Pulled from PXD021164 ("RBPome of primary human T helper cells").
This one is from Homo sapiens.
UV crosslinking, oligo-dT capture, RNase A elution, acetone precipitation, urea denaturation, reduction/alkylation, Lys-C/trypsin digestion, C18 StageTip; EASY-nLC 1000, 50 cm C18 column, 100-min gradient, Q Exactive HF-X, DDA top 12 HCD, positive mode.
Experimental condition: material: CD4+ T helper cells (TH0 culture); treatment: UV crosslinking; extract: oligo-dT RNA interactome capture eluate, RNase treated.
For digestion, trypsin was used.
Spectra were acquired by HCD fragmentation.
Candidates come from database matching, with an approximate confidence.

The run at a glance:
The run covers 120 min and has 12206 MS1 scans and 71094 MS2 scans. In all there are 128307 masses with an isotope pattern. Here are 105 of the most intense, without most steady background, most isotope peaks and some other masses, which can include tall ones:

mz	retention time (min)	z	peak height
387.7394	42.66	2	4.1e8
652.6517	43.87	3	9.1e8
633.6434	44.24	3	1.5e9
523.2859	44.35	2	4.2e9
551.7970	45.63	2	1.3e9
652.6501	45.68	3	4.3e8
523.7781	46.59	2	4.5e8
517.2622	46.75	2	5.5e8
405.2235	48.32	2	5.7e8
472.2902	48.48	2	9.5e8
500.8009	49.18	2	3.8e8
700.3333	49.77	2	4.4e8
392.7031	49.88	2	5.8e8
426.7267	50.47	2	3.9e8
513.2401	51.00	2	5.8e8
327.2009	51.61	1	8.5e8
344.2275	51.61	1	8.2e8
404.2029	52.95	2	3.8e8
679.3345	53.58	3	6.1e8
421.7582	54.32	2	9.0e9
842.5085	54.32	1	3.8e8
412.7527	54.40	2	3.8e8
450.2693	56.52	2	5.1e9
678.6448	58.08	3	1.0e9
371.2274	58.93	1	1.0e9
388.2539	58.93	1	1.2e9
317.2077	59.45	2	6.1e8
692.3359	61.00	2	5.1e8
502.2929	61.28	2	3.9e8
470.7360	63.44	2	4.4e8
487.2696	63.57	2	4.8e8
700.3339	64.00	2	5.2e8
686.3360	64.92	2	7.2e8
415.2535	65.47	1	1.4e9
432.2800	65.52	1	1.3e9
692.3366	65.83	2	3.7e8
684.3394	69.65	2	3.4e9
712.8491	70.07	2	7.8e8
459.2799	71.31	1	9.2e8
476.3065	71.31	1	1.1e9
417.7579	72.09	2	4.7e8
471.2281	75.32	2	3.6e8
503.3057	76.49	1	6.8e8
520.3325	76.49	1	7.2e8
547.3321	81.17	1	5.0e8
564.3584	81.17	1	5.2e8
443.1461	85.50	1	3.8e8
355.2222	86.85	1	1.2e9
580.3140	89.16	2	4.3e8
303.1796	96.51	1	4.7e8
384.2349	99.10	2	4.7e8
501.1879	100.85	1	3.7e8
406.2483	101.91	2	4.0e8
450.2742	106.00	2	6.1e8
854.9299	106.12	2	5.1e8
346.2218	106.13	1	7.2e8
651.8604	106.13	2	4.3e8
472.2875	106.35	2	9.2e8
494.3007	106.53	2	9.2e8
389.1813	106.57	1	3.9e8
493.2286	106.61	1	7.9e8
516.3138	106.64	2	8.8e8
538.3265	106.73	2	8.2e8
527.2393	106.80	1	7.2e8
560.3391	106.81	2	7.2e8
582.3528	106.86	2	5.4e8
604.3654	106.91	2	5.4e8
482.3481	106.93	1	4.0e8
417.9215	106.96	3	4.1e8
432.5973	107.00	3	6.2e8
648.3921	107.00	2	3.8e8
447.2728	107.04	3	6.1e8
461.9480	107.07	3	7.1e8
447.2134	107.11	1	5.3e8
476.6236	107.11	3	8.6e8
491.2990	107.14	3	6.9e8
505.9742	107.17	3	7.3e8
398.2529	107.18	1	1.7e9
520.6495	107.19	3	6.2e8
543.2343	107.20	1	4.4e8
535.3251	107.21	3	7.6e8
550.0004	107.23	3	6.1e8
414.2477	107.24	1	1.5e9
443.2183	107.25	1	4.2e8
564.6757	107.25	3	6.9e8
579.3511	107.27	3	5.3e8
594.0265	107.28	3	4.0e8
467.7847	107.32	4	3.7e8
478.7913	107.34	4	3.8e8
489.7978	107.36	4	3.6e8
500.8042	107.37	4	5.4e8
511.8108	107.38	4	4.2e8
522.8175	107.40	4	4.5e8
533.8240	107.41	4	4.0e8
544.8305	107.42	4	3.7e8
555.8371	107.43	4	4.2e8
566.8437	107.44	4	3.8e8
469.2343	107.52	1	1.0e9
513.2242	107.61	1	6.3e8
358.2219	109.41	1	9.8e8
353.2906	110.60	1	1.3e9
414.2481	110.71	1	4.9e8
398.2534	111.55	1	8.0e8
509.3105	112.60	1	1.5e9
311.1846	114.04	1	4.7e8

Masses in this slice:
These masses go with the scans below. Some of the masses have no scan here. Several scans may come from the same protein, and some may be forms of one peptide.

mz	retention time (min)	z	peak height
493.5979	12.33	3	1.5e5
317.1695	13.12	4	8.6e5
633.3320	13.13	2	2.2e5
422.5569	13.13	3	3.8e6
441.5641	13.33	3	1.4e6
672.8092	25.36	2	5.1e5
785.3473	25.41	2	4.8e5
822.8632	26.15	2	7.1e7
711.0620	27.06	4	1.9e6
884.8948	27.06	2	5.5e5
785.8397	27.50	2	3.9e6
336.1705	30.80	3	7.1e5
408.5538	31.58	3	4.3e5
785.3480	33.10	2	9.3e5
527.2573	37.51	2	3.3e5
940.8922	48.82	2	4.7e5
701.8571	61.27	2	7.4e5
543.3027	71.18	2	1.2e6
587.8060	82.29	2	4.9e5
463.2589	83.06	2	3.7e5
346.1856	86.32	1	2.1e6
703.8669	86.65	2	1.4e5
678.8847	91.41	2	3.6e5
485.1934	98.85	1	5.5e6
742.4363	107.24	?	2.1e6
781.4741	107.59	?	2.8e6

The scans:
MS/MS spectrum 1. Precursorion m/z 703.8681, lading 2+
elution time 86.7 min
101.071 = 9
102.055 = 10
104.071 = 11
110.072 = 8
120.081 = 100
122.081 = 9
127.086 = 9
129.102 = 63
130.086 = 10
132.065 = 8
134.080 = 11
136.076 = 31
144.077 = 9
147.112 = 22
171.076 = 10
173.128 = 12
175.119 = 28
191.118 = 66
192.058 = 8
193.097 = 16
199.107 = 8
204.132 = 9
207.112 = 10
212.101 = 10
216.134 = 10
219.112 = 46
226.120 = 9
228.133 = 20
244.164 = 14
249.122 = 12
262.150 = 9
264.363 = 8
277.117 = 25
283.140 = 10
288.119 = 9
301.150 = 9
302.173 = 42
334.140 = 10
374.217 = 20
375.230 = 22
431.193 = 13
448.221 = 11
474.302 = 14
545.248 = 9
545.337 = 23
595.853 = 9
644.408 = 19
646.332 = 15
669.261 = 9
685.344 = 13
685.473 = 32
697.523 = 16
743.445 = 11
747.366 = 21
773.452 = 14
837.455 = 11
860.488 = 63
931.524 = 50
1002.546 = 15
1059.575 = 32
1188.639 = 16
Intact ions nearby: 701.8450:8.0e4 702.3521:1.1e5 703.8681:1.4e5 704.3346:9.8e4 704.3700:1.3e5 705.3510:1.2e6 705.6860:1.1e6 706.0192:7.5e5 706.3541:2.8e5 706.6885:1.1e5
Top hit: AFEGAASEVAVLSR [confident]
From: TPR and ankyrin repeat-containing protein 1 (TRANK1, O15050)
Explained peaks: 120.081 imm F | 191.118 a2 | 860.488 y8 | 931.524 y9 | 219.112 b2 | 1059.575 y11 | 175.119 y1 | 277.117 int FE | 545.337 y5 | 375.230 y3 | 644.408 y6 | 1188.639 y12 | 1002.546 y10 | 474.302 y4 | 773.452 y7 | 249.122 int FE-CO | 102.055 imm E | 334.140 int FEG | 262.150 y2 | 288.119 int ASE

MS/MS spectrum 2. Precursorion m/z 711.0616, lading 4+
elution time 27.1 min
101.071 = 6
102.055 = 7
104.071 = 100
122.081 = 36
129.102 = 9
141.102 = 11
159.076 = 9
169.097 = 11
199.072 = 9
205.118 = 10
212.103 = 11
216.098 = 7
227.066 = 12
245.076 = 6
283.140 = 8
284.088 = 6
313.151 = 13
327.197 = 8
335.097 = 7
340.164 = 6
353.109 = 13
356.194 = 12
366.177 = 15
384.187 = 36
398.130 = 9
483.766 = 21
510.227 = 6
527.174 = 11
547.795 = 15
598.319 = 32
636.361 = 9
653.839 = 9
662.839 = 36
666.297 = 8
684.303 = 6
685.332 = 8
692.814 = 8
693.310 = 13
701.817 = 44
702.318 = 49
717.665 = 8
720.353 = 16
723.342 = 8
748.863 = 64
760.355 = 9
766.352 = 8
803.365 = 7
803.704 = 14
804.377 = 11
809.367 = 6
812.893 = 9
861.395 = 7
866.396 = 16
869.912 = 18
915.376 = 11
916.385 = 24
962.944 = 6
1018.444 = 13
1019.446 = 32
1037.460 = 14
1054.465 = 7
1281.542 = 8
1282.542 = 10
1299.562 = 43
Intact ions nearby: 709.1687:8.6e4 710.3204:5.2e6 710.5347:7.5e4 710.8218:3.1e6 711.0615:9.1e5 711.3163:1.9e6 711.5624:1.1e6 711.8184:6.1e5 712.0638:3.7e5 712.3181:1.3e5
Top hit: EDGNEEDKE[Carbamidomethyl]NQGDETQGQQPPQRR [likely]; EDGNEE[Carbamidomethyl]DKENQGDETQGQQPPQRR [unlikely]; EDGNEED[Carbamidomethyl]KENQGDETQGQQPPQRR [unlikely]
From: Y-box-binding protein 1 (YBX1, P67809)
Explained peaks, assuming the first: 748.863 y13 2+ | 662.839 y11 2+ | 598.319 y10 2+ | 483.766 y8 2+ | 869.912 y15 2+ | 720.353 y12 2+ | 866.396 y22 3+ | 547.795 y9 2+ | 227.066 b2-H2O | 804.377 y14-NH3 2+ | 527.174 b5-H2O | 653.839 y11-H2O 2+ | 398.130 b4-H2O | 812.893 y14 2+ | 636.361 y5-NH3 | 327.197 y5 2+ | 766.352 y19 3+ | 723.342 y18 3+ | 102.055 a1 | 861.395 y15-NH3 2+ | 962.944 y16 2+ | 284.088 b3-H2O | 101.071 imm Q | 245.076 b2 | 809.367 y20 3+

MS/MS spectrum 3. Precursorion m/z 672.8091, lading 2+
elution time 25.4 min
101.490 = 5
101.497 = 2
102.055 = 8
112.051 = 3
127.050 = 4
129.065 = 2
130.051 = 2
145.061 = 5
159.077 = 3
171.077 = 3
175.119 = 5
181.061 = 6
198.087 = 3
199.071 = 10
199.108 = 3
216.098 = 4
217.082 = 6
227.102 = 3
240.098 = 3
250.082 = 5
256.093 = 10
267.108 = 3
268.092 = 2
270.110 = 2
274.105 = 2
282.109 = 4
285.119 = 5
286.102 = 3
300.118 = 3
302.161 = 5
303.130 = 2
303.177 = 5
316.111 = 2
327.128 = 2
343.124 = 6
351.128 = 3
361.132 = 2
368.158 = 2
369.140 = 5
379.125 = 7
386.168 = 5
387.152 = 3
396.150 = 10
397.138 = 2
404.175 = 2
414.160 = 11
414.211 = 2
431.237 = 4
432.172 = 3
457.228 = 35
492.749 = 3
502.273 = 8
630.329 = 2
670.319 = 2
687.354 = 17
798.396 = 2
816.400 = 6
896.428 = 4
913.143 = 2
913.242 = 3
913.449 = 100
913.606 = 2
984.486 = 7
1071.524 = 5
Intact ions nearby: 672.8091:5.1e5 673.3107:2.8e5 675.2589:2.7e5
Top hit: GSESAPEGQAQQR [confident]
From: Y-box-binding protein 1 (YBX1, P67809)
Explained peaks: 913.449 y8 | 457.228 y8 2+ | 687.354 y6 | 414.160 b5-H2O | 199.071 int SE-H2O | 256.093 b3-H2O | 102.055 imm E | 502.273 y4 | 984.486 y9 | 816.400 y7 | 217.082 int SE | 343.124 b4-H2O | 175.119 y1 | 145.061 b2 | 1071.524 y10 | 303.177 y2 | 386.168 int EGQA | 431.237 y3 | 127.050 b2-H2O | 896.428 y8-NH3 | 227.102 int PE | 492.749 y9 2+ | 432.172 b5 | 159.077 int SA | 199.108 int PE-CO | 274.105 b3 | 361.132 b4 | 404.175 a5 | 670.319 y6-NH3 | 630.329 y5 | 798.396 y7-H2O | 414.211 y3-NH3

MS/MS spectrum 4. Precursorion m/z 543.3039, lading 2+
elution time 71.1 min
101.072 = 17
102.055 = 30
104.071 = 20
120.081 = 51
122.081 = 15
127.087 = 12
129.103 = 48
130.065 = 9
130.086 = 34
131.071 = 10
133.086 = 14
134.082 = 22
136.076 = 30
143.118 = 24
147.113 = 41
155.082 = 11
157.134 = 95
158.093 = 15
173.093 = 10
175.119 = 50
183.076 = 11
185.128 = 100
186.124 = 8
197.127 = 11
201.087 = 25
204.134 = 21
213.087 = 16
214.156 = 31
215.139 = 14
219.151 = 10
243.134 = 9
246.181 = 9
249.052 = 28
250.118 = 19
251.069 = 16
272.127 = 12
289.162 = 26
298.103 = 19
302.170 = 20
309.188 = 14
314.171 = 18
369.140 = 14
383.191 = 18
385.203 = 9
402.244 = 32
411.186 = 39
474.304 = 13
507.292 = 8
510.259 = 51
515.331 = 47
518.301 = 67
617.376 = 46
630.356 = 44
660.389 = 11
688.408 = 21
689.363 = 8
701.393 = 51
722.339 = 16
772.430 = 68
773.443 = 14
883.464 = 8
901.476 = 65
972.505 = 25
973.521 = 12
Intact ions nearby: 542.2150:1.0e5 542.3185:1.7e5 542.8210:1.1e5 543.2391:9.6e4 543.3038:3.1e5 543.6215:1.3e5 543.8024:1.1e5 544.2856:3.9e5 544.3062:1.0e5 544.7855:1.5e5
Top hit: LAEAADLLNR [probable]
From: TPR and ankyrin repeat-containing protein 1 (TRANK1, O15050)
Explained peaks: 185.128 b2 | 157.134 a2 | 772.430 y7 | 901.476 y8 | 701.393 y6 | 175.119 y1 | 515.331 y4 | 630.356 y5 | 402.244 y3 | 102.055 imm E | 289.162 y2 | 972.505 y9 | 314.171 b3 | 158.093 y1-NH3 | 385.203 b4 | 883.464 y8-H2O

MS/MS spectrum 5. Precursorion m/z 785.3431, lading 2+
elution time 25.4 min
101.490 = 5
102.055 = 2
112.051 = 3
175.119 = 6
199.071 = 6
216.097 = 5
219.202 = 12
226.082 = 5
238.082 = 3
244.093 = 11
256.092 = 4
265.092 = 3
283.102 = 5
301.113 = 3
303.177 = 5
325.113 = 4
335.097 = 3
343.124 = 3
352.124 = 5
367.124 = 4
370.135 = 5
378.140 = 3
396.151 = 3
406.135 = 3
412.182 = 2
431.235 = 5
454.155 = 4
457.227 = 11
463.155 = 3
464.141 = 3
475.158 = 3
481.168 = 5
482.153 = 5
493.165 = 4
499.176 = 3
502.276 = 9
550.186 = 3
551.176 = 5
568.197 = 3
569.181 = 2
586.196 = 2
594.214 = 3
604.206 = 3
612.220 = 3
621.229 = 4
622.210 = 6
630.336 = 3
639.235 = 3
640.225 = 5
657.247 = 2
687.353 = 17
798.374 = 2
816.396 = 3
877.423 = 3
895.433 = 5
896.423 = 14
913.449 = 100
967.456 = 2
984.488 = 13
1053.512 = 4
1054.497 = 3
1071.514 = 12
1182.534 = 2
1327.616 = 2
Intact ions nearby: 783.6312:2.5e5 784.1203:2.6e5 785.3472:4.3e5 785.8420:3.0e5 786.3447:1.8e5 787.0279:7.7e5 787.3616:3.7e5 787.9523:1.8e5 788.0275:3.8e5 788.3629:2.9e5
Compared with scan 3, the neutral mass is about 225.07 Da heavier. The peaks in common include that scan's y4, y5, y6, y7, y8, y8 2+, y9 and y10. Shifted by that mass: that scan's b2 to 370.135 (b4 here), b3 to 499.176 (b5 here), b5 to 657.247 (b7 here).
Top hit: NEGS[Dehydrated]ESAPEGQAQQR [possible]; NE[Dehydrated]GSESAPEGQAQQR [unlikely]; NEGSE[Dehydrated]SAPEGQAQQR [unlikely]
From: Y-box-binding protein 1 (YBX1, P67809)
Explained peaks, assuming the first: 913.449 y8 | 687.353 y6 | 896.423 y8-NH3 | 984.488 y9 | 1071.514 y10 | 457.227 y8 2+ | 244.093 b2 | 502.276 y4 | 199.071 int S[Dehydrated]E | 175.119 y1 | 895.433 y8-H2O | 216.097 a2 | 481.168 b5-H2O | 482.153 b5-NH3 | 431.235 y3 | 640.225 b7-NH3 | 303.177 y2 | 370.135 b4 | 352.124 b4-H2O | 226.082 b2-H2O | 283.102 b3-H2O | 256.092 int EGS[Dehydrated] | 1053.512 y10-H2O | 499.176 b5 | 301.113 b3 | 1054.497 y10-NH3 | 238.082 int EGS[Dehydrated]-H2O | 630.336 y5 | 639.235 b7-H2O | 816.396 y7 | 568.197 b6-H2O | 343.124 int GS[Dehydrated]ES | 569.181 b6-NH3 | 657.247 b7 | 967.456 y9-NH3 | 412.182 int PEGQ | 102.055 imm E

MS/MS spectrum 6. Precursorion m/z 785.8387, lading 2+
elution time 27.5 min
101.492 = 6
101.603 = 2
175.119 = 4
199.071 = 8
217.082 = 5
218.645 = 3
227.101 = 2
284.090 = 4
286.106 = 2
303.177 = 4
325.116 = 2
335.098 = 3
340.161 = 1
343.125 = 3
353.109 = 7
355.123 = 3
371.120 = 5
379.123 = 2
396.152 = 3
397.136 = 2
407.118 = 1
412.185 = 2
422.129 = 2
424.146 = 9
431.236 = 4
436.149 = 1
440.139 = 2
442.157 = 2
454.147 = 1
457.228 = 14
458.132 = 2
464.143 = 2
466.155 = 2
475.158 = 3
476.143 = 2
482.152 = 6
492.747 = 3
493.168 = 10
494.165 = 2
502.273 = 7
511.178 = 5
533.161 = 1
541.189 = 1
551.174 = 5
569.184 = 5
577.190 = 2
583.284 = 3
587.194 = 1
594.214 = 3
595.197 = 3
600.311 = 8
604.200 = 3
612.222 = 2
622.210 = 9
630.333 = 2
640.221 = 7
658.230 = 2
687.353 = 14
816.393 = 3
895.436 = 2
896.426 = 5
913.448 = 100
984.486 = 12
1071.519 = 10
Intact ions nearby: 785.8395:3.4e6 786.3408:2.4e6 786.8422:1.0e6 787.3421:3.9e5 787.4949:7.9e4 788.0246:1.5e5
Relative to scan 3, this peptide measures about 226.06 Da heavier. The peaks in common include scan 3's y5, y6, y7, y8, y8 2+, y9, y9 2+ and y10. Moved by the same mass: scan 3's b2 to 371.120 (b4 here), b4 to 587.194 (b6 here), b5 to 658.230 (b7 here).
Top hit: N[Ammonia-loss]EGSESAPEGQAQQR [likely]
From: Y-box-binding protein 1 (YBX1, P67809), if the peptide is right
Explained peaks: 913.448 y8 | 687.353 y6 | 457.228 y8 2+ | 984.486 y9 | 1071.519 y10 | 199.071 a2 | 502.273 y4 | 640.221 b7-H2O | 353.109 b4-H2O | 482.152 b5-H2O | 371.120 b4 | 217.082 int SE | 896.426 y8-NH3 | 569.184 b6-H2O | 303.177 y2 | 431.236 y3 | 175.119 y1 | 284.090 b3 | 492.747 y9 2+ | 816.393 y7 | 343.125 a4 | 658.230 b7 | 412.185 int PEGQ | 895.436 y8-H2O | 630.333 y5 | 227.101 int PE | 587.194 b6

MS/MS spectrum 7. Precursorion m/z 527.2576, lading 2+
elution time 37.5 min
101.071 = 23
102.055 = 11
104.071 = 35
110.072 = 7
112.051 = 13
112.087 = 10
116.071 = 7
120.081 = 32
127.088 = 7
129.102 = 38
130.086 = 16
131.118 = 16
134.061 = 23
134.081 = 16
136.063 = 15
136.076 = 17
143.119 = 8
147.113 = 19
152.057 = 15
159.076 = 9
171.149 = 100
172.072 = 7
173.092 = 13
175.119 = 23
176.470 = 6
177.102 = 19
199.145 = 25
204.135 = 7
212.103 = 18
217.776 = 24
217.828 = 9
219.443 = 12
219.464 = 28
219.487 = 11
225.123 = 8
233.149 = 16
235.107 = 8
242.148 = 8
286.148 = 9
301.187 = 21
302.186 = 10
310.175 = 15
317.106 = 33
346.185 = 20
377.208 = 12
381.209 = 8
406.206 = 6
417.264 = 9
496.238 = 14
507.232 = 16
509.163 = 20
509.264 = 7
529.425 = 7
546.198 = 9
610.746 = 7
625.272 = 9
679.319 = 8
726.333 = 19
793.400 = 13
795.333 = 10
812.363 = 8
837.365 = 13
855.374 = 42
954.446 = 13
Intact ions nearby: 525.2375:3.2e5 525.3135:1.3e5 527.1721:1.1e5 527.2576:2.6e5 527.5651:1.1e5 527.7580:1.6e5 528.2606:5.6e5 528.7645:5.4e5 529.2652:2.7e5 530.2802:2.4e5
Top hit: VVETEDAYK [confident]
From: Ras-related protein Rab-35 (RAB35, Q15286)
Explained peaks: 171.149 a2 | 855.374 y7 | 129.102 y1-H2O | 199.145 b2 | 726.333 y6 | 147.113 y1 | 136.076 imm Y | 130.086 y1-NH3 | 310.175 y2 | 496.238 y4 | 954.446 y8 | 837.365 y7-H2O | 102.055 imm E | 625.272 y5 | 381.209 y3

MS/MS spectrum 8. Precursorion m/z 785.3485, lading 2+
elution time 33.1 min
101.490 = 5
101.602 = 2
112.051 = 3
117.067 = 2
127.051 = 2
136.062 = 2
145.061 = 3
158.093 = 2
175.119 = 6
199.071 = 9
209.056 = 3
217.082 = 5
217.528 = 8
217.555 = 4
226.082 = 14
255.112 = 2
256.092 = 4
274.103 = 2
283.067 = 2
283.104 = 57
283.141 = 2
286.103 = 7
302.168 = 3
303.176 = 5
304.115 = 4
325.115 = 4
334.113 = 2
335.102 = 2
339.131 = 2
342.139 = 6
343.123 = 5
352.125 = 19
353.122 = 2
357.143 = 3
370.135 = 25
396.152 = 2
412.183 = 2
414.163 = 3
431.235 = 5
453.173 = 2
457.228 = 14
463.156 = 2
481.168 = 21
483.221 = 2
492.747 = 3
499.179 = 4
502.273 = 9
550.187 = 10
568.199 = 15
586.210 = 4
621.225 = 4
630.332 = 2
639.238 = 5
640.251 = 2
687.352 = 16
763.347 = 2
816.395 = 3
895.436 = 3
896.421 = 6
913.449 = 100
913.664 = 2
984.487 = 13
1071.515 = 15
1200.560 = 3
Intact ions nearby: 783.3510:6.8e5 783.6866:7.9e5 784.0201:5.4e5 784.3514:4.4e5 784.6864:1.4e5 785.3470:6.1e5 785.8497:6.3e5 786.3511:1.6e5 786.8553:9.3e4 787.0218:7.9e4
Against scan 3, this peptide measures about 225.08 Da heavier. The peaks in common include that scan's y5, y6, y7, y8, y8 2+, y9, y9 2+ and y10. Moved by the same mass: scan 3's b2 to 370.135 (b4 here), b3 to 499.179 (b5 here), b4 to 586.210 (b6 here).
Top hit: NE[Dehydrated]GSESAPEGQAQQR [probable]
From: Y-box-binding protein 1 (YBX1, P67809)
Explained peaks: 913.449 y8 | 283.104 b3 | 370.135 b4 | 481.168 b5-H2O | 352.125 b4-H2O | 687.352 y6 | 568.199 b6-H2O | 1071.515 y10 | 226.082 b2 | 457.228 y8 2+ | 984.487 y9 | 502.273 y4 | 199.071 int SE-H2O | 286.103 int SES-H2O | 896.421 y8-NH3 | 175.119 y1 | 342.139 a4 | 639.238 b7-H2O | 431.235 y3 | 303.176 y2 | 217.082 int SE | 256.092 int E[Dehydrated]GS | 304.115 int SES | 586.210 b6 | 499.179 b5 | 492.747 y9 2+ | 1200.560 y11 | 816.395 y7 | 895.436 y8-H2O | 209.056 b2-NH3 | 145.061 int GS | 412.183 int PEGQ | 158.093 y1-NH3 | 483.221 int PEGQA | 117.067 int GS-CO | 255.112 a3 | 630.332 y5 | 274.103 int GSE | 127.051 int GS-H2O

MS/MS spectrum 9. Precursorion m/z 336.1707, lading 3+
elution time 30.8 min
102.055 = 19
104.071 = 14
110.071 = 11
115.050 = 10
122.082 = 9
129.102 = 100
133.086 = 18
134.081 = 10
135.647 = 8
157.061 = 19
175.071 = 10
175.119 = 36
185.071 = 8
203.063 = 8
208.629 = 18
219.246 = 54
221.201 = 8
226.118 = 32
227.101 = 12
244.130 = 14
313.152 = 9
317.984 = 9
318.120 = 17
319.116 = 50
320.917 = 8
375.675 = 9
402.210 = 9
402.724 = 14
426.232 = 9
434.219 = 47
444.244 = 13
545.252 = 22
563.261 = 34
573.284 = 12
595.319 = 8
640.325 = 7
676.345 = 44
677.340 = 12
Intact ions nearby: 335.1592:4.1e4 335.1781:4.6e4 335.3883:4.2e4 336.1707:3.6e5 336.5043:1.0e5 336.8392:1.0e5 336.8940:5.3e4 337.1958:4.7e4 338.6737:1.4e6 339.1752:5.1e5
Top hit: SDKLEVC[Carbamidomethyl]R [confident]
From: Muscleblind-like protein 3 (MBNL3, Q9NUK0)
Explained peaks: 434.219 y3 | 676.345 y5 | 175.119 y1 | 563.261 y4 | 226.118 y5 3+ | 545.252 y4-H2O | 102.055 imm E | 318.120 y2-NH3 | 402.724 y6 2+ | 444.244 b4 | 573.284 b5 | 175.071 a2 | 426.232 b4-H2O | 313.152 b3-H2O | 203.063 b2

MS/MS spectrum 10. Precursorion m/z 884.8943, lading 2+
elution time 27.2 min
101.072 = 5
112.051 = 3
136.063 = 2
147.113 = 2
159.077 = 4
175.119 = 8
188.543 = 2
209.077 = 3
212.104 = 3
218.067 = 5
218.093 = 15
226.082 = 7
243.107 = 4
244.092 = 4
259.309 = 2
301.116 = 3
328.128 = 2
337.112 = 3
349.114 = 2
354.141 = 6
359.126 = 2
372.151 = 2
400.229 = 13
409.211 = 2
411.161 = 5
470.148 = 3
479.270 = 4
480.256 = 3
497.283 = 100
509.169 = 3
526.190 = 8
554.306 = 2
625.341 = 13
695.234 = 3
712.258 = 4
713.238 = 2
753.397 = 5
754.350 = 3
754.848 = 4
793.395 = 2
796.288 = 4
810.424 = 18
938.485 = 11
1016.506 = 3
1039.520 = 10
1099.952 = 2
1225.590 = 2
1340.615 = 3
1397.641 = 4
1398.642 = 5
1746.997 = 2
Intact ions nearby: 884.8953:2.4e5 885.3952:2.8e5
Top hit: ENQGDE[Carbamidomethyl]TQGQQPPQR [likely]
From: Y-box-binding protein 1 (YBX1, P67809), if the peptide is right
Explained peaks: 497.283 y4 | 810.424 y7 | 400.229 y3 | 625.341 y5 | 938.485 y8 | 1039.520 y9 | 175.119 y1 | 526.190 b5-H2O | 226.082 b2-H2O | 354.141 b3-H2O | 1398.642 y12 13C | 101.072 imm Q | 753.397 y6 | 411.161 b4-H2O | 754.848 y13-NH3 2+ | 243.107 int NQ | 712.258 b6-H2O | 244.092 b2 | 479.270 y4-H2O | 1397.641 y12 | 301.116 int QGD | 480.256 y4-NH3 | 754.350 y13-H2O 2+ | 1340.615 y11 | 713.238 b6-NH3 | 793.395 y7-NH3 | 372.151 b3 | 1225.590 y10

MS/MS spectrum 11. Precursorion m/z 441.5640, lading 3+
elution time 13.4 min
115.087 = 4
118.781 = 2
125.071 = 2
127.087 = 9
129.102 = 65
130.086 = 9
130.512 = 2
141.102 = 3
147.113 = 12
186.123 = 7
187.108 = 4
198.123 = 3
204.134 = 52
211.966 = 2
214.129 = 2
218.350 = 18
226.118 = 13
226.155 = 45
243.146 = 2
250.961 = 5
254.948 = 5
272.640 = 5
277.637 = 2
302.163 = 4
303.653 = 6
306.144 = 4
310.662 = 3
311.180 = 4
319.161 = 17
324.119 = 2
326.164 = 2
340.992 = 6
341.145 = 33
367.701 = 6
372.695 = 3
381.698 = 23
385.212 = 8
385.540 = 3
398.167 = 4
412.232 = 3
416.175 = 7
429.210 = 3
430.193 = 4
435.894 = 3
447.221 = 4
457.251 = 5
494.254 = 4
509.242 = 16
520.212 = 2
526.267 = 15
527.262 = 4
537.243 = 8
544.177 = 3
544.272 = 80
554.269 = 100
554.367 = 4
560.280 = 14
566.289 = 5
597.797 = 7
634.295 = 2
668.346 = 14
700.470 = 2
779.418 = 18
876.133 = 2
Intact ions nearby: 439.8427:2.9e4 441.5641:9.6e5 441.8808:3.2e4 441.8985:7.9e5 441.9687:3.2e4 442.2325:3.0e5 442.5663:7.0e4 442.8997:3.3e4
Top hit: [Carbamidomethyl]-RPENPKPQDGK [likely]
From: Y-box-binding protein 1 (YBX1, P67809), if the peptide is right
Explained peaks: 554.269 b4 | 544.272 y5 | 129.102 y1-H2O | 204.134 y2 | 226.155 int PK | 341.145 int PEN | 381.698 b6-NH3 2+ | 779.418 b6 | 319.161 y3 | 526.267 y5-H2O | 560.280 b9 2+ | 226.118 int PQ | 147.113 y1 | 130.086 y1-NH3 | 385.212 y7 2+ | 537.243 b4-NH3 | 186.123 y2-H2O | 566.289 int PENPK | 272.640 y5 2+ | 311.180 b2 | 187.108 y2-NH3 | 430.193 y4-NH3 | 398.167 int PQDG | 447.221 y4 | 494.254 b8-NH3 2+ | 198.123 int PQ-CO | 435.894 precursor-NH3 3+ | 412.232 a3 | 429.210 y4-H2O | 634.295 b5-NH3 | 277.637 b4 2+ | 214.129 b1 | 326.164 b5 2+

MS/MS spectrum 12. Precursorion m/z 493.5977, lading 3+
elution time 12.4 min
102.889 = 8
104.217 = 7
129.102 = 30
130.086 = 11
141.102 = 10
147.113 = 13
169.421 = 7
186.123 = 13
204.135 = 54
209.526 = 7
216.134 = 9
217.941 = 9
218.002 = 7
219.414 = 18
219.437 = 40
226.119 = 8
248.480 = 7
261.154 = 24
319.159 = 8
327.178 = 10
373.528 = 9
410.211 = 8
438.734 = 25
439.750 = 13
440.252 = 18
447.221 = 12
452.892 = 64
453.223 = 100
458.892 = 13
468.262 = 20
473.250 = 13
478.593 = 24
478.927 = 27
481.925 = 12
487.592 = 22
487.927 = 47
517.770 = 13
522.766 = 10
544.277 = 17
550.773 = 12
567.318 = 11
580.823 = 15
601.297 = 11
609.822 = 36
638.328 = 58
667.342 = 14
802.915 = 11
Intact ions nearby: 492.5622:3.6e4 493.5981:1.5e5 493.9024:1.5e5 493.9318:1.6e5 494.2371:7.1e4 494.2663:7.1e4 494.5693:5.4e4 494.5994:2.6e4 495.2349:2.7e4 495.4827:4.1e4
Top hit: RRPENPK[Carbamidomethyl]PQDGK [possible]; RRPE[Carbamidomethyl]NPKPQDGK [unlikely]
From: Y-box-binding protein 1 (YBX1, P67809), if the peptide is right
Explained peaks, assuming the first: 638.328 b10 2+ | 204.135 y2 | 487.927 precursor-NH3 3+ | 129.102 y1-H2O | 261.154 b4-H2O 2+ | 487.592 precursor-H2O 3+ | 468.262 b7 2+ | 544.277 y5 | 580.823 b9 2+ | 147.113 y1 | 186.123 y2-H2O | 447.221 y4 | 130.086 y1-NH3 | 327.178 b5 2+ | 319.159 y3

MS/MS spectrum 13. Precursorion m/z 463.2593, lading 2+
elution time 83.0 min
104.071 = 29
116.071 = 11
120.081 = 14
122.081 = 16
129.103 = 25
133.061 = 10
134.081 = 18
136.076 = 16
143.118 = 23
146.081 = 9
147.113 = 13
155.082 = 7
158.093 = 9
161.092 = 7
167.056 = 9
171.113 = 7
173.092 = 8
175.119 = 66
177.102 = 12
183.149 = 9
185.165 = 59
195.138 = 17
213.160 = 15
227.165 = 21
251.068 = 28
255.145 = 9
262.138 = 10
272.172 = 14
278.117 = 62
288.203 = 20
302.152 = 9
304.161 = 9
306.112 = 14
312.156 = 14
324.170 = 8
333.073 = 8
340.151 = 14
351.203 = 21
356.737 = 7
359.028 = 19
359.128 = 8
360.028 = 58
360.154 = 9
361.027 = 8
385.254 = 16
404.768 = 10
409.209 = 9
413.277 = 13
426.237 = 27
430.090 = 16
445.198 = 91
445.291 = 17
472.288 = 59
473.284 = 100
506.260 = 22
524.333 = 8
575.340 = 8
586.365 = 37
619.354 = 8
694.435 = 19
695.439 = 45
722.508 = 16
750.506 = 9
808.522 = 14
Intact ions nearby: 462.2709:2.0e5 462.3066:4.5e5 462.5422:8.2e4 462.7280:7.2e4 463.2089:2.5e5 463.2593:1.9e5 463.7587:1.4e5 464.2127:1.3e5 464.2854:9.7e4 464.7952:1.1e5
Top hit: [Gln->pyro-Glu]-QEVLGQLR [probable]
From: E3 ubiquitin-protein ligase TRIM56 (TRIM56, Q9BRZ2)
Explained peaks: 473.284 y4 | 175.119 y1 | 586.365 y5 | 288.203 y2 | 312.156 a3 | 340.151 b3 | 158.093 y1-NH3

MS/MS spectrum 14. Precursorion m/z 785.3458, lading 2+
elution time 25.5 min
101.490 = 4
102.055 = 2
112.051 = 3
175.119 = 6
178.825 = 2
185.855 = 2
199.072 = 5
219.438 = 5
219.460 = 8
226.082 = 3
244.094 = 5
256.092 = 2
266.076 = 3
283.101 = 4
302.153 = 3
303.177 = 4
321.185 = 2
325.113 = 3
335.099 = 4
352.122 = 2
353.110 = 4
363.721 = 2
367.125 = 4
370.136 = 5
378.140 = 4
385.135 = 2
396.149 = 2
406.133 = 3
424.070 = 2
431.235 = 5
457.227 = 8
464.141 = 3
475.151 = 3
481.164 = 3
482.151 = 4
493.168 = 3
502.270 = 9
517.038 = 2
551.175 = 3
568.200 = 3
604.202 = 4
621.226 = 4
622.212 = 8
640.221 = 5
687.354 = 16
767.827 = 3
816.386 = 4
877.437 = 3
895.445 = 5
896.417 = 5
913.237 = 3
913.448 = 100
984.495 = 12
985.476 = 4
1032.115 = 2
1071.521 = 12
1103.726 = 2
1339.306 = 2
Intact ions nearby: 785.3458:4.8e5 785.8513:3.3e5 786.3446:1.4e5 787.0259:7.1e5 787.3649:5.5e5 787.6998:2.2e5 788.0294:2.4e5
Same precursor as scan 8, but 8 min earlier. The peaks in common include that scan's y3, y4, y6, y7, y8, y8 2+, y9 and y10.
Top hit: NE[Dehydrated]GSESAPEGQAQQR [possible]; NEGS[Dehydrated]ESAPEGQAQQR [unlikely]
From: Y-box-binding protein 1 (YBX1, P67809), if the peptide is right
Explained peaks, assuming the first: 913.448 y8 | 687.354 y6 | 984.495 y9 | 1071.521 y10 | 502.270 y4 | 457.227 y8 2+ | 175.119 y1 | 370.136 b4 | 896.417 y8-NH3 | 895.445 y8-H2O | 431.235 y3 | 640.221 b7-NH3 | 482.151 b5-NH3 | 303.177 y2 | 283.101 b3 | 816.386 y7 | 353.110 b4-NH3 | 226.082 b2 | 481.164 b5-H2O | 266.076 b3-NH3 | 568.200 b6-H2O | 385.135 int E[Dehydrated]GSE | 102.055 imm E | 256.092 int E[Dehydrated]GS | 352.122 b4-H2O

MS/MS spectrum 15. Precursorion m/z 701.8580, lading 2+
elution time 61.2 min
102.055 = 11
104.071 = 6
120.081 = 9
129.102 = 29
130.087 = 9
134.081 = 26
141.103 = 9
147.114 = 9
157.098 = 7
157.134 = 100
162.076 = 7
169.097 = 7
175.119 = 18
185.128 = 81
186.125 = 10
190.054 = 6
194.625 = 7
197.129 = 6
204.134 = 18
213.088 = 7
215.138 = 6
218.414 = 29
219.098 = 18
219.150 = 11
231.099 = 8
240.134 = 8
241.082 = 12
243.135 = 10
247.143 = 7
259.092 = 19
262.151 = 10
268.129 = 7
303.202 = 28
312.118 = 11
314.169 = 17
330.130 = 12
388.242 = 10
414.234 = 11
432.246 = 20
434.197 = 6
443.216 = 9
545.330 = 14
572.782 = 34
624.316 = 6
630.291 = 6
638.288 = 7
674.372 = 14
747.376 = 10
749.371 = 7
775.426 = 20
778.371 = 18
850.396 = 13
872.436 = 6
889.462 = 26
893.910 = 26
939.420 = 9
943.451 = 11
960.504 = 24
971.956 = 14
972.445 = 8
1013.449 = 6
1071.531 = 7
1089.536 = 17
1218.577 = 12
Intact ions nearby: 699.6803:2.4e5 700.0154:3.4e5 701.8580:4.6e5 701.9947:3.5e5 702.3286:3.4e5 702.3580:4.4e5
Top hit: ALEEANTELE[Carbamidomethyl]VK [possible]
From: Keratin, type I cytoskeletal 17 (KRT17, Q04695) (or a close relative), a common contaminant, if the peptide is right
Explained peaks: 157.134 a2 | 185.128 b2 | 129.102 y1-H2O | 889.462 y7 | 960.504 y8 | 775.426 y6 | 432.246 y3 | 259.092 int EE | 314.169 b3 | 1089.536 y9 | 545.330 y4 | 674.372 y5 | 241.082 int EE-H2O | 1218.577 y10 | 330.130 int EEA | 414.234 y3-H2O | 312.118 int EEA-H2O | 102.055 imm E | 243.135 int LE | 130.087 y1-NH3 | 147.114 y1 | 443.216 b4 | 231.099 int TE | 213.088 int TE-H2O | 1071.531 y9-H2O | 872.436 y7-NH3 | 215.138 int LE-CO

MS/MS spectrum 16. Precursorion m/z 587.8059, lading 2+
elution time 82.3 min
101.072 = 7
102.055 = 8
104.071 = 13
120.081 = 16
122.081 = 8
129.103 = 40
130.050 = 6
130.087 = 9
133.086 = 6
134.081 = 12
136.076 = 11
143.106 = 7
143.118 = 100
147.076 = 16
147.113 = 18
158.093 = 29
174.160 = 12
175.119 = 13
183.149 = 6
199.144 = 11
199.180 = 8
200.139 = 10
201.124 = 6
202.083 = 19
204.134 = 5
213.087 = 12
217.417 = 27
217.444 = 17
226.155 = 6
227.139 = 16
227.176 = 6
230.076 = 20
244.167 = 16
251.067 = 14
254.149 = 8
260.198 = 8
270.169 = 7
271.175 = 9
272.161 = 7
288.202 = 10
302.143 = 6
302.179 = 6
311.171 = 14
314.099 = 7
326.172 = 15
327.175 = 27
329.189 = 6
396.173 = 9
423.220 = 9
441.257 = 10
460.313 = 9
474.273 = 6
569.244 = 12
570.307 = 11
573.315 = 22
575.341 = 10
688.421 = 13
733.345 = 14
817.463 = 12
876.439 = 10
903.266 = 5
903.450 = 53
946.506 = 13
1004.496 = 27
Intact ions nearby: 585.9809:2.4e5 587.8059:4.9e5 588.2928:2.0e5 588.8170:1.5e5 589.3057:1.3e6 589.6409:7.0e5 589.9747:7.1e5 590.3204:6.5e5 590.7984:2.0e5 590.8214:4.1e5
Top hit: [Carbamidomethyl]-ITGLC[Carbamidomethyl]PFGPR [likely]
From: E3 ubiquitin-protein ligase TRIM56 (TRIM56, Q9BRZ2), if the peptide is right
Explained peaks: 143.118 a1 | 158.093 y1-NH3 | 1004.496 y9 | 573.315 y5 | 120.081 imm F | 244.167 a2 | 733.345 y6 | 311.171 b3-H2O | 175.119 y1 | 254.149 b2-H2O | 272.161 b2 | 329.189 y3

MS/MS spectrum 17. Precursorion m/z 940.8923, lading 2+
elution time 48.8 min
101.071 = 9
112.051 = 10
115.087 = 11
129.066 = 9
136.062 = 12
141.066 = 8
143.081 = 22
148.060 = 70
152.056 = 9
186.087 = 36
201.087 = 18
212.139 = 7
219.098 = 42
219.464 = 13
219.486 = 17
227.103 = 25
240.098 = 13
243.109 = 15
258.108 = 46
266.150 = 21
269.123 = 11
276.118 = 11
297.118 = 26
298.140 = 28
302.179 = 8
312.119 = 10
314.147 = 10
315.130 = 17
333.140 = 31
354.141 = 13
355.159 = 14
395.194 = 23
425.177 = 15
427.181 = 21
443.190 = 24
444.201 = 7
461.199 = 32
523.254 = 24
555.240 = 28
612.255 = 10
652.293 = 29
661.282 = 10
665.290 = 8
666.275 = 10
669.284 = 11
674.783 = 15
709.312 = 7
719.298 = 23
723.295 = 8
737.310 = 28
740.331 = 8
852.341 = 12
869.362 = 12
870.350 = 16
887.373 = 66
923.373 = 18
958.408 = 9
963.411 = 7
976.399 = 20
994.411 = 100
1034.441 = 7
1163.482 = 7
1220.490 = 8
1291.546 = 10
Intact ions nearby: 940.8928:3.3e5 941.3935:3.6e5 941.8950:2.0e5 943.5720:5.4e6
Top hit: AADPPAEN[Ammonia-loss]SSAPEAEQGGAE [likely]
From: Y-box-binding protein 1 (YBX1, P67809), if the peptide is right
Explained peaks: 994.411 b11 | 148.060 y1 | 887.373 y9 | 258.108 b3 | 219.098 y2 | 186.087 int QG | 461.199 y5 | 333.140 y4 | 652.293 b7 | 555.240 int PEAEQ | 298.140 int PAE | 227.103 int PE | 443.190 y5-H2O | 523.254 b6 | 395.194 int PPAE | 143.081 b2 | 266.150 int PPA | 427.181 int PEAE | 976.399 b11-H2O | 201.087 y2-H2O | 923.373 b10 | 315.130 y4-H2O | 870.350 y9-NH3 | 243.109 int QGG | 355.159 b4 | 240.098 b3-H2O | 869.362 y9-H2O | 276.118 y3 | 115.087 a2 | 314.147 int QGGA | 661.282 y7 | 1291.546 b14 | 958.408 y10 | 101.071 imm Q | 129.066 int GA

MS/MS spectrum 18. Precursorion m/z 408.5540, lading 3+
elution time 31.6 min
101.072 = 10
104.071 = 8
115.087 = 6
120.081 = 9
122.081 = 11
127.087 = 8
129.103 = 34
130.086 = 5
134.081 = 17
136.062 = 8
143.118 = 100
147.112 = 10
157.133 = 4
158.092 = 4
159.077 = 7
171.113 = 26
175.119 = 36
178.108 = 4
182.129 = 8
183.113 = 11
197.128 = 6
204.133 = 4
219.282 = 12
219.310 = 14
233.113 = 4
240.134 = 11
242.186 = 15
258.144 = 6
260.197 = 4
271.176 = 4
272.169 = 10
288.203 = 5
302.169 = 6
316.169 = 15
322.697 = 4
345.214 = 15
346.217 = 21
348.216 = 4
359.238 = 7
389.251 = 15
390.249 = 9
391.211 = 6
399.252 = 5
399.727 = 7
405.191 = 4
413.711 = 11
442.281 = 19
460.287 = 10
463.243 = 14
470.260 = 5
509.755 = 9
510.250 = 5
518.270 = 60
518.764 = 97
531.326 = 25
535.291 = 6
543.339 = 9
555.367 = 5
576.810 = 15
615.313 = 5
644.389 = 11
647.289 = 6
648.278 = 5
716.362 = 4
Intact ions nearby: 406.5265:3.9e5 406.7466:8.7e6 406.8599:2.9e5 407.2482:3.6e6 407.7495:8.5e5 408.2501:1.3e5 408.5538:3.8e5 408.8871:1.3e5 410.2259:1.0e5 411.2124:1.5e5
Top hit: AVQVH[Carbamidomethyl]QDTLR [likely]
From: Protein argonaute-2 (AGO2, Q9UKV8) (or a close relative), if the peptide is right
Explained peaks: 143.118 a2 | 518.764 y8-NH3 2+ | 518.270 y8-H2O 2+ | 175.119 y1 | 171.113 b2 | 576.810 y9 2+ | 389.251 y3 | 463.243 y7 2+ | 413.711 y6 2+ | 101.072 imm Q | 288.203 y2 | 615.313 y5-NH3 | 158.092 y1-NH3 | 271.176 a3

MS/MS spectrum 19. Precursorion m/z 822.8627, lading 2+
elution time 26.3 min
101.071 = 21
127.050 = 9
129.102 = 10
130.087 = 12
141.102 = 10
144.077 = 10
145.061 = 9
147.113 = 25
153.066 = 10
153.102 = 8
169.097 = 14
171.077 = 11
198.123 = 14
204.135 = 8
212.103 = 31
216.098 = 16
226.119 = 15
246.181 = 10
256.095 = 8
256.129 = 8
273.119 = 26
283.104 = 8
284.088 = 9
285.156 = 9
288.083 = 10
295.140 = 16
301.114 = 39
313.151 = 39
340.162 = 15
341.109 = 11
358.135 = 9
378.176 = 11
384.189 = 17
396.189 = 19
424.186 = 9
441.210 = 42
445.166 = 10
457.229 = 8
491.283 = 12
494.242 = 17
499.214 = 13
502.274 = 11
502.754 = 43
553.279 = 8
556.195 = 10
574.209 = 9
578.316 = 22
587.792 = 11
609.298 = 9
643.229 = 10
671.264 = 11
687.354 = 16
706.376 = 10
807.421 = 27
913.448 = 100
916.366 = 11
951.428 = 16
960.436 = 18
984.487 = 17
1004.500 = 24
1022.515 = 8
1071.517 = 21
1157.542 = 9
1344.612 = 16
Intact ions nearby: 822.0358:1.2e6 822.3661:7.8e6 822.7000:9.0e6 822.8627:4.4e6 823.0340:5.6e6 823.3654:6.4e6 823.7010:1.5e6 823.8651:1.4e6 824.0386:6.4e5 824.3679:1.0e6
Against scan 8, the neutral mass is about 75.03 Da heavier. Shared peaks include scan 8's y4, y6, y8, y8 2+, y9 and y10. Moved by the same mass: that scan's b2 to 301.114, b3 to 358.135, b4 to 445.166, b5 to 574.209.
Top hit: NE[Carbamidomethyl]GSESAPEGQAQQR [possible]; [Carbamidomethyl]-NEGSESAPEGQAQQR [unlikely]
From: Y-box-binding protein 1 (YBX1, P67809), if the peptide is right
Explained peaks, assuming the first: 913.448 y8 | 301.114 b2 | 273.119 a2 | 101.071 imm Q | 1071.517 y10 | 984.487 y9 | 1344.612 y13 | 687.354 y6 | 502.274 y4 | 341.109 b3-NH3 | 556.195 b5-H2O | 643.229 b6-H2O | 445.166 b4 | 358.135 b3 | 284.088 b2-NH3 | 574.209 b5 | 457.229 y8 2+ | 283.104 b2-H2O | 256.129 int SAP

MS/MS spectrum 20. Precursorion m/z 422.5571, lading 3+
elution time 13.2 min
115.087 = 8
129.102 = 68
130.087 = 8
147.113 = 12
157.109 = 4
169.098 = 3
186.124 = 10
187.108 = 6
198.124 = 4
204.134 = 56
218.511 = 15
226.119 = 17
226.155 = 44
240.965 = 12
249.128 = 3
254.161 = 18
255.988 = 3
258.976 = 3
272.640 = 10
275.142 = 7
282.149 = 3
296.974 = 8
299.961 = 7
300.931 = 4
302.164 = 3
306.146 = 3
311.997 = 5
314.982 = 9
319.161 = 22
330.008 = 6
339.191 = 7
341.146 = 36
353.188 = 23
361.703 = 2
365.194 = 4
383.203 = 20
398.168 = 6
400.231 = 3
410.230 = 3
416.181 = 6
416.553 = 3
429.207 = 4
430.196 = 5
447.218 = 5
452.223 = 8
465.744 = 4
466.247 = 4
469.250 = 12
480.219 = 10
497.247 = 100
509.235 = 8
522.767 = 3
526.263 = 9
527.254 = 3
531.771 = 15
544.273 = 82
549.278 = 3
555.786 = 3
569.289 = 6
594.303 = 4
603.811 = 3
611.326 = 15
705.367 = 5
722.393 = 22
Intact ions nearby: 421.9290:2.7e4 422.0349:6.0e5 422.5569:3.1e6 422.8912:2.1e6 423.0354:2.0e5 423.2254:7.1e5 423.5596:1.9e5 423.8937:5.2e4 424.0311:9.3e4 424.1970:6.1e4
Top hit: RPENPKPQDGK [confident]
From: Y-box-binding protein 1 (YBX1, P67809)
Explained peaks: 497.247 b4 | 544.273 y5 | 129.102 y1-H2O | 204.134 y2 | 226.155 int PK | 341.146 int PEN | 353.188 b6-NH3 2+ | 722.393 b6 | 319.161 y3 | 383.203 b3 | 254.161 b2 | 226.119 int PQ | 531.771 b9 2+ | 469.250 a4 | 147.113 y1 | 480.219 b4-NH3 | 272.640 y5 2+ | 186.124 y2-H2O | 526.263 y5-H2O | 130.087 y1-NH3 | 187.108 y2-NH3 | 398.168 int PQDG | 447.218 y4 | 430.196 y4-NH3 | 705.367 b6-NH3 | 198.124 int PQ-CO | 365.194 b3-H2O | 594.303 b5 | 466.247 b8-NH3 2+ 13C | 429.207 y4-H2O | 465.744 b8-NH3 2+ | 410.230 b7 2+ | 249.128 b4 2+ | 522.767 b9-H2O 2+ | 416.553 precursor-H2O 3+ | 361.703 b6 2+

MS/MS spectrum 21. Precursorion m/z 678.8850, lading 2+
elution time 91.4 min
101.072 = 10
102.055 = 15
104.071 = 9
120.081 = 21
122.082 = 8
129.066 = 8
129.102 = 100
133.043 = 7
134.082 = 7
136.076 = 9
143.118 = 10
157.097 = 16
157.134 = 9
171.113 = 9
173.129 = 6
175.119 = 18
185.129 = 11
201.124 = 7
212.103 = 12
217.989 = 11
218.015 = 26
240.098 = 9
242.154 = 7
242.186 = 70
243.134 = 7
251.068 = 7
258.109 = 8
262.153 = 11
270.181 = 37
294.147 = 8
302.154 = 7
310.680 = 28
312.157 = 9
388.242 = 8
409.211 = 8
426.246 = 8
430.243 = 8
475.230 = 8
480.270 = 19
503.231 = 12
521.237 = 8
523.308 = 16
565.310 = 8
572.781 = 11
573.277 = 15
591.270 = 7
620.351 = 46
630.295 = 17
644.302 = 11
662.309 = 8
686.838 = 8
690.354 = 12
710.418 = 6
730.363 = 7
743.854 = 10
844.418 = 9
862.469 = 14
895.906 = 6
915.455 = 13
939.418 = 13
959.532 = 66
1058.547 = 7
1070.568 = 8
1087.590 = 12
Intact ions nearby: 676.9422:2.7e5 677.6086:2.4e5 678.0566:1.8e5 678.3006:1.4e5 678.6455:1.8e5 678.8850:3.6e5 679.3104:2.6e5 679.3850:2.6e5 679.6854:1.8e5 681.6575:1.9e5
Top hit: [Carbamidomethyl]-VLQPPSILYGGR [probable]
From: Protein argonaute-2 (AGO2, Q9UKV8)
Explained peaks: 129.102 a1 | 242.186 a2 | 959.532 y9 | 270.181 b2 | 480.270 y9 2+ | 175.119 y1 | 157.097 b1 | 1087.590 y10 | 101.072 imm Q | 136.076 imm Y | 565.310 y5 | 1070.568 y10-NH3

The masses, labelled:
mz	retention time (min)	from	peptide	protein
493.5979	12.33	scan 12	RRPENPK[Carbamidomethyl]PQDGK (only a guess)	YBX1, if the peptide is right
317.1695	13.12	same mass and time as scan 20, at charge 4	RPENPKPQDGK	YBX1
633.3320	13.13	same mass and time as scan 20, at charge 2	RPENPKPQDGK	YBX1
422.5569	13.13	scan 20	RPENPKPQDGK	YBX1
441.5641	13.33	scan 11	[Carbamidomethyl]-RPENPKPQDGK (uncertain)	YBX1, if the peptide is right
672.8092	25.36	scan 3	GSESAPEGQAQQR	YBX1
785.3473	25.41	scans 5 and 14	NE[Dehydrated]GSESAPEGQAQQR (uncertain)	YBX1, if the peptide is right
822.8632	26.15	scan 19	NE[Carbamidomethyl]GSESAPEGQAQQR (uncertain)	YBX1, if the peptide is right
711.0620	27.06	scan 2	EDGNEEDKE[Carbamidomethyl]NQGDETQGQQPPQRR (site uncertain)	YBX1
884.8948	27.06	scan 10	ENQGDE[Carbamidomethyl]TQGQQPPQR (uncertain)	YBX1, if the peptide is right
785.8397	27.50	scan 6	N[Ammonia-loss]EGSESAPEGQAQQR (uncertain)	YBX1, if the peptide is right
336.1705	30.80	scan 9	SDKLEVC[Carbamidomethyl]R	MBNL3
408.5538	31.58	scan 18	AVQVH[Carbamidomethyl]QDTLR (uncertain)	AGO2 (or a close relative), if the peptide is right
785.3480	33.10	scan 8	NE[Dehydrated]GSESAPEGQAQQR	YBX1
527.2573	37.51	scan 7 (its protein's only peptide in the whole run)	VVETEDAYK	RAB35 (rests on one peptide)
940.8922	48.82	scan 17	AADPPAEN[Ammonia-loss]SSAPEAEQGGAE (uncertain)	YBX1, if the peptide is right
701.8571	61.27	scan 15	ALEEANTELE[Carbamidomethyl]VK (only a guess)	KRT17 (or a close relative), a contaminant, if the peptide is right
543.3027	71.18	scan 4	LAEAADLLNR	TRANK1
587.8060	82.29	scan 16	[Carbamidomethyl]-ITGLC[Carbamidomethyl]PFGPR (uncertain)	TRIM56, if the peptide is right
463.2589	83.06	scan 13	[Gln->pyro-Glu]-QEVLGQLR	TRIM56
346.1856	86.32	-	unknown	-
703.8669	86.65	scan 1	AFEGAASEVAVLSR	TRANK1
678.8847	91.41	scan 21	[Carbamidomethyl]-VLQPPSILYGGR	AGO2
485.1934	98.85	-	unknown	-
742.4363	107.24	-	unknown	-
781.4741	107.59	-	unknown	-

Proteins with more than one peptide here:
- Scans 1 and 4: 2 peptides of TPR and ankyrin repeat-containing protein 1 (TRANK1, O15050). These scans cover residues 1905-1914 and 2745-2758 of its 2925 residues.
- Scans 2, 3, 5, 8 and 20: 4 peptides of Y-box-binding protein 1 (YBX1, P67809). These scans cover residues 171-185, 257-280 and 291-301 of its 324 residues. Scans 6, 10, 11, 12, 14, 17 and 19 may belong here too.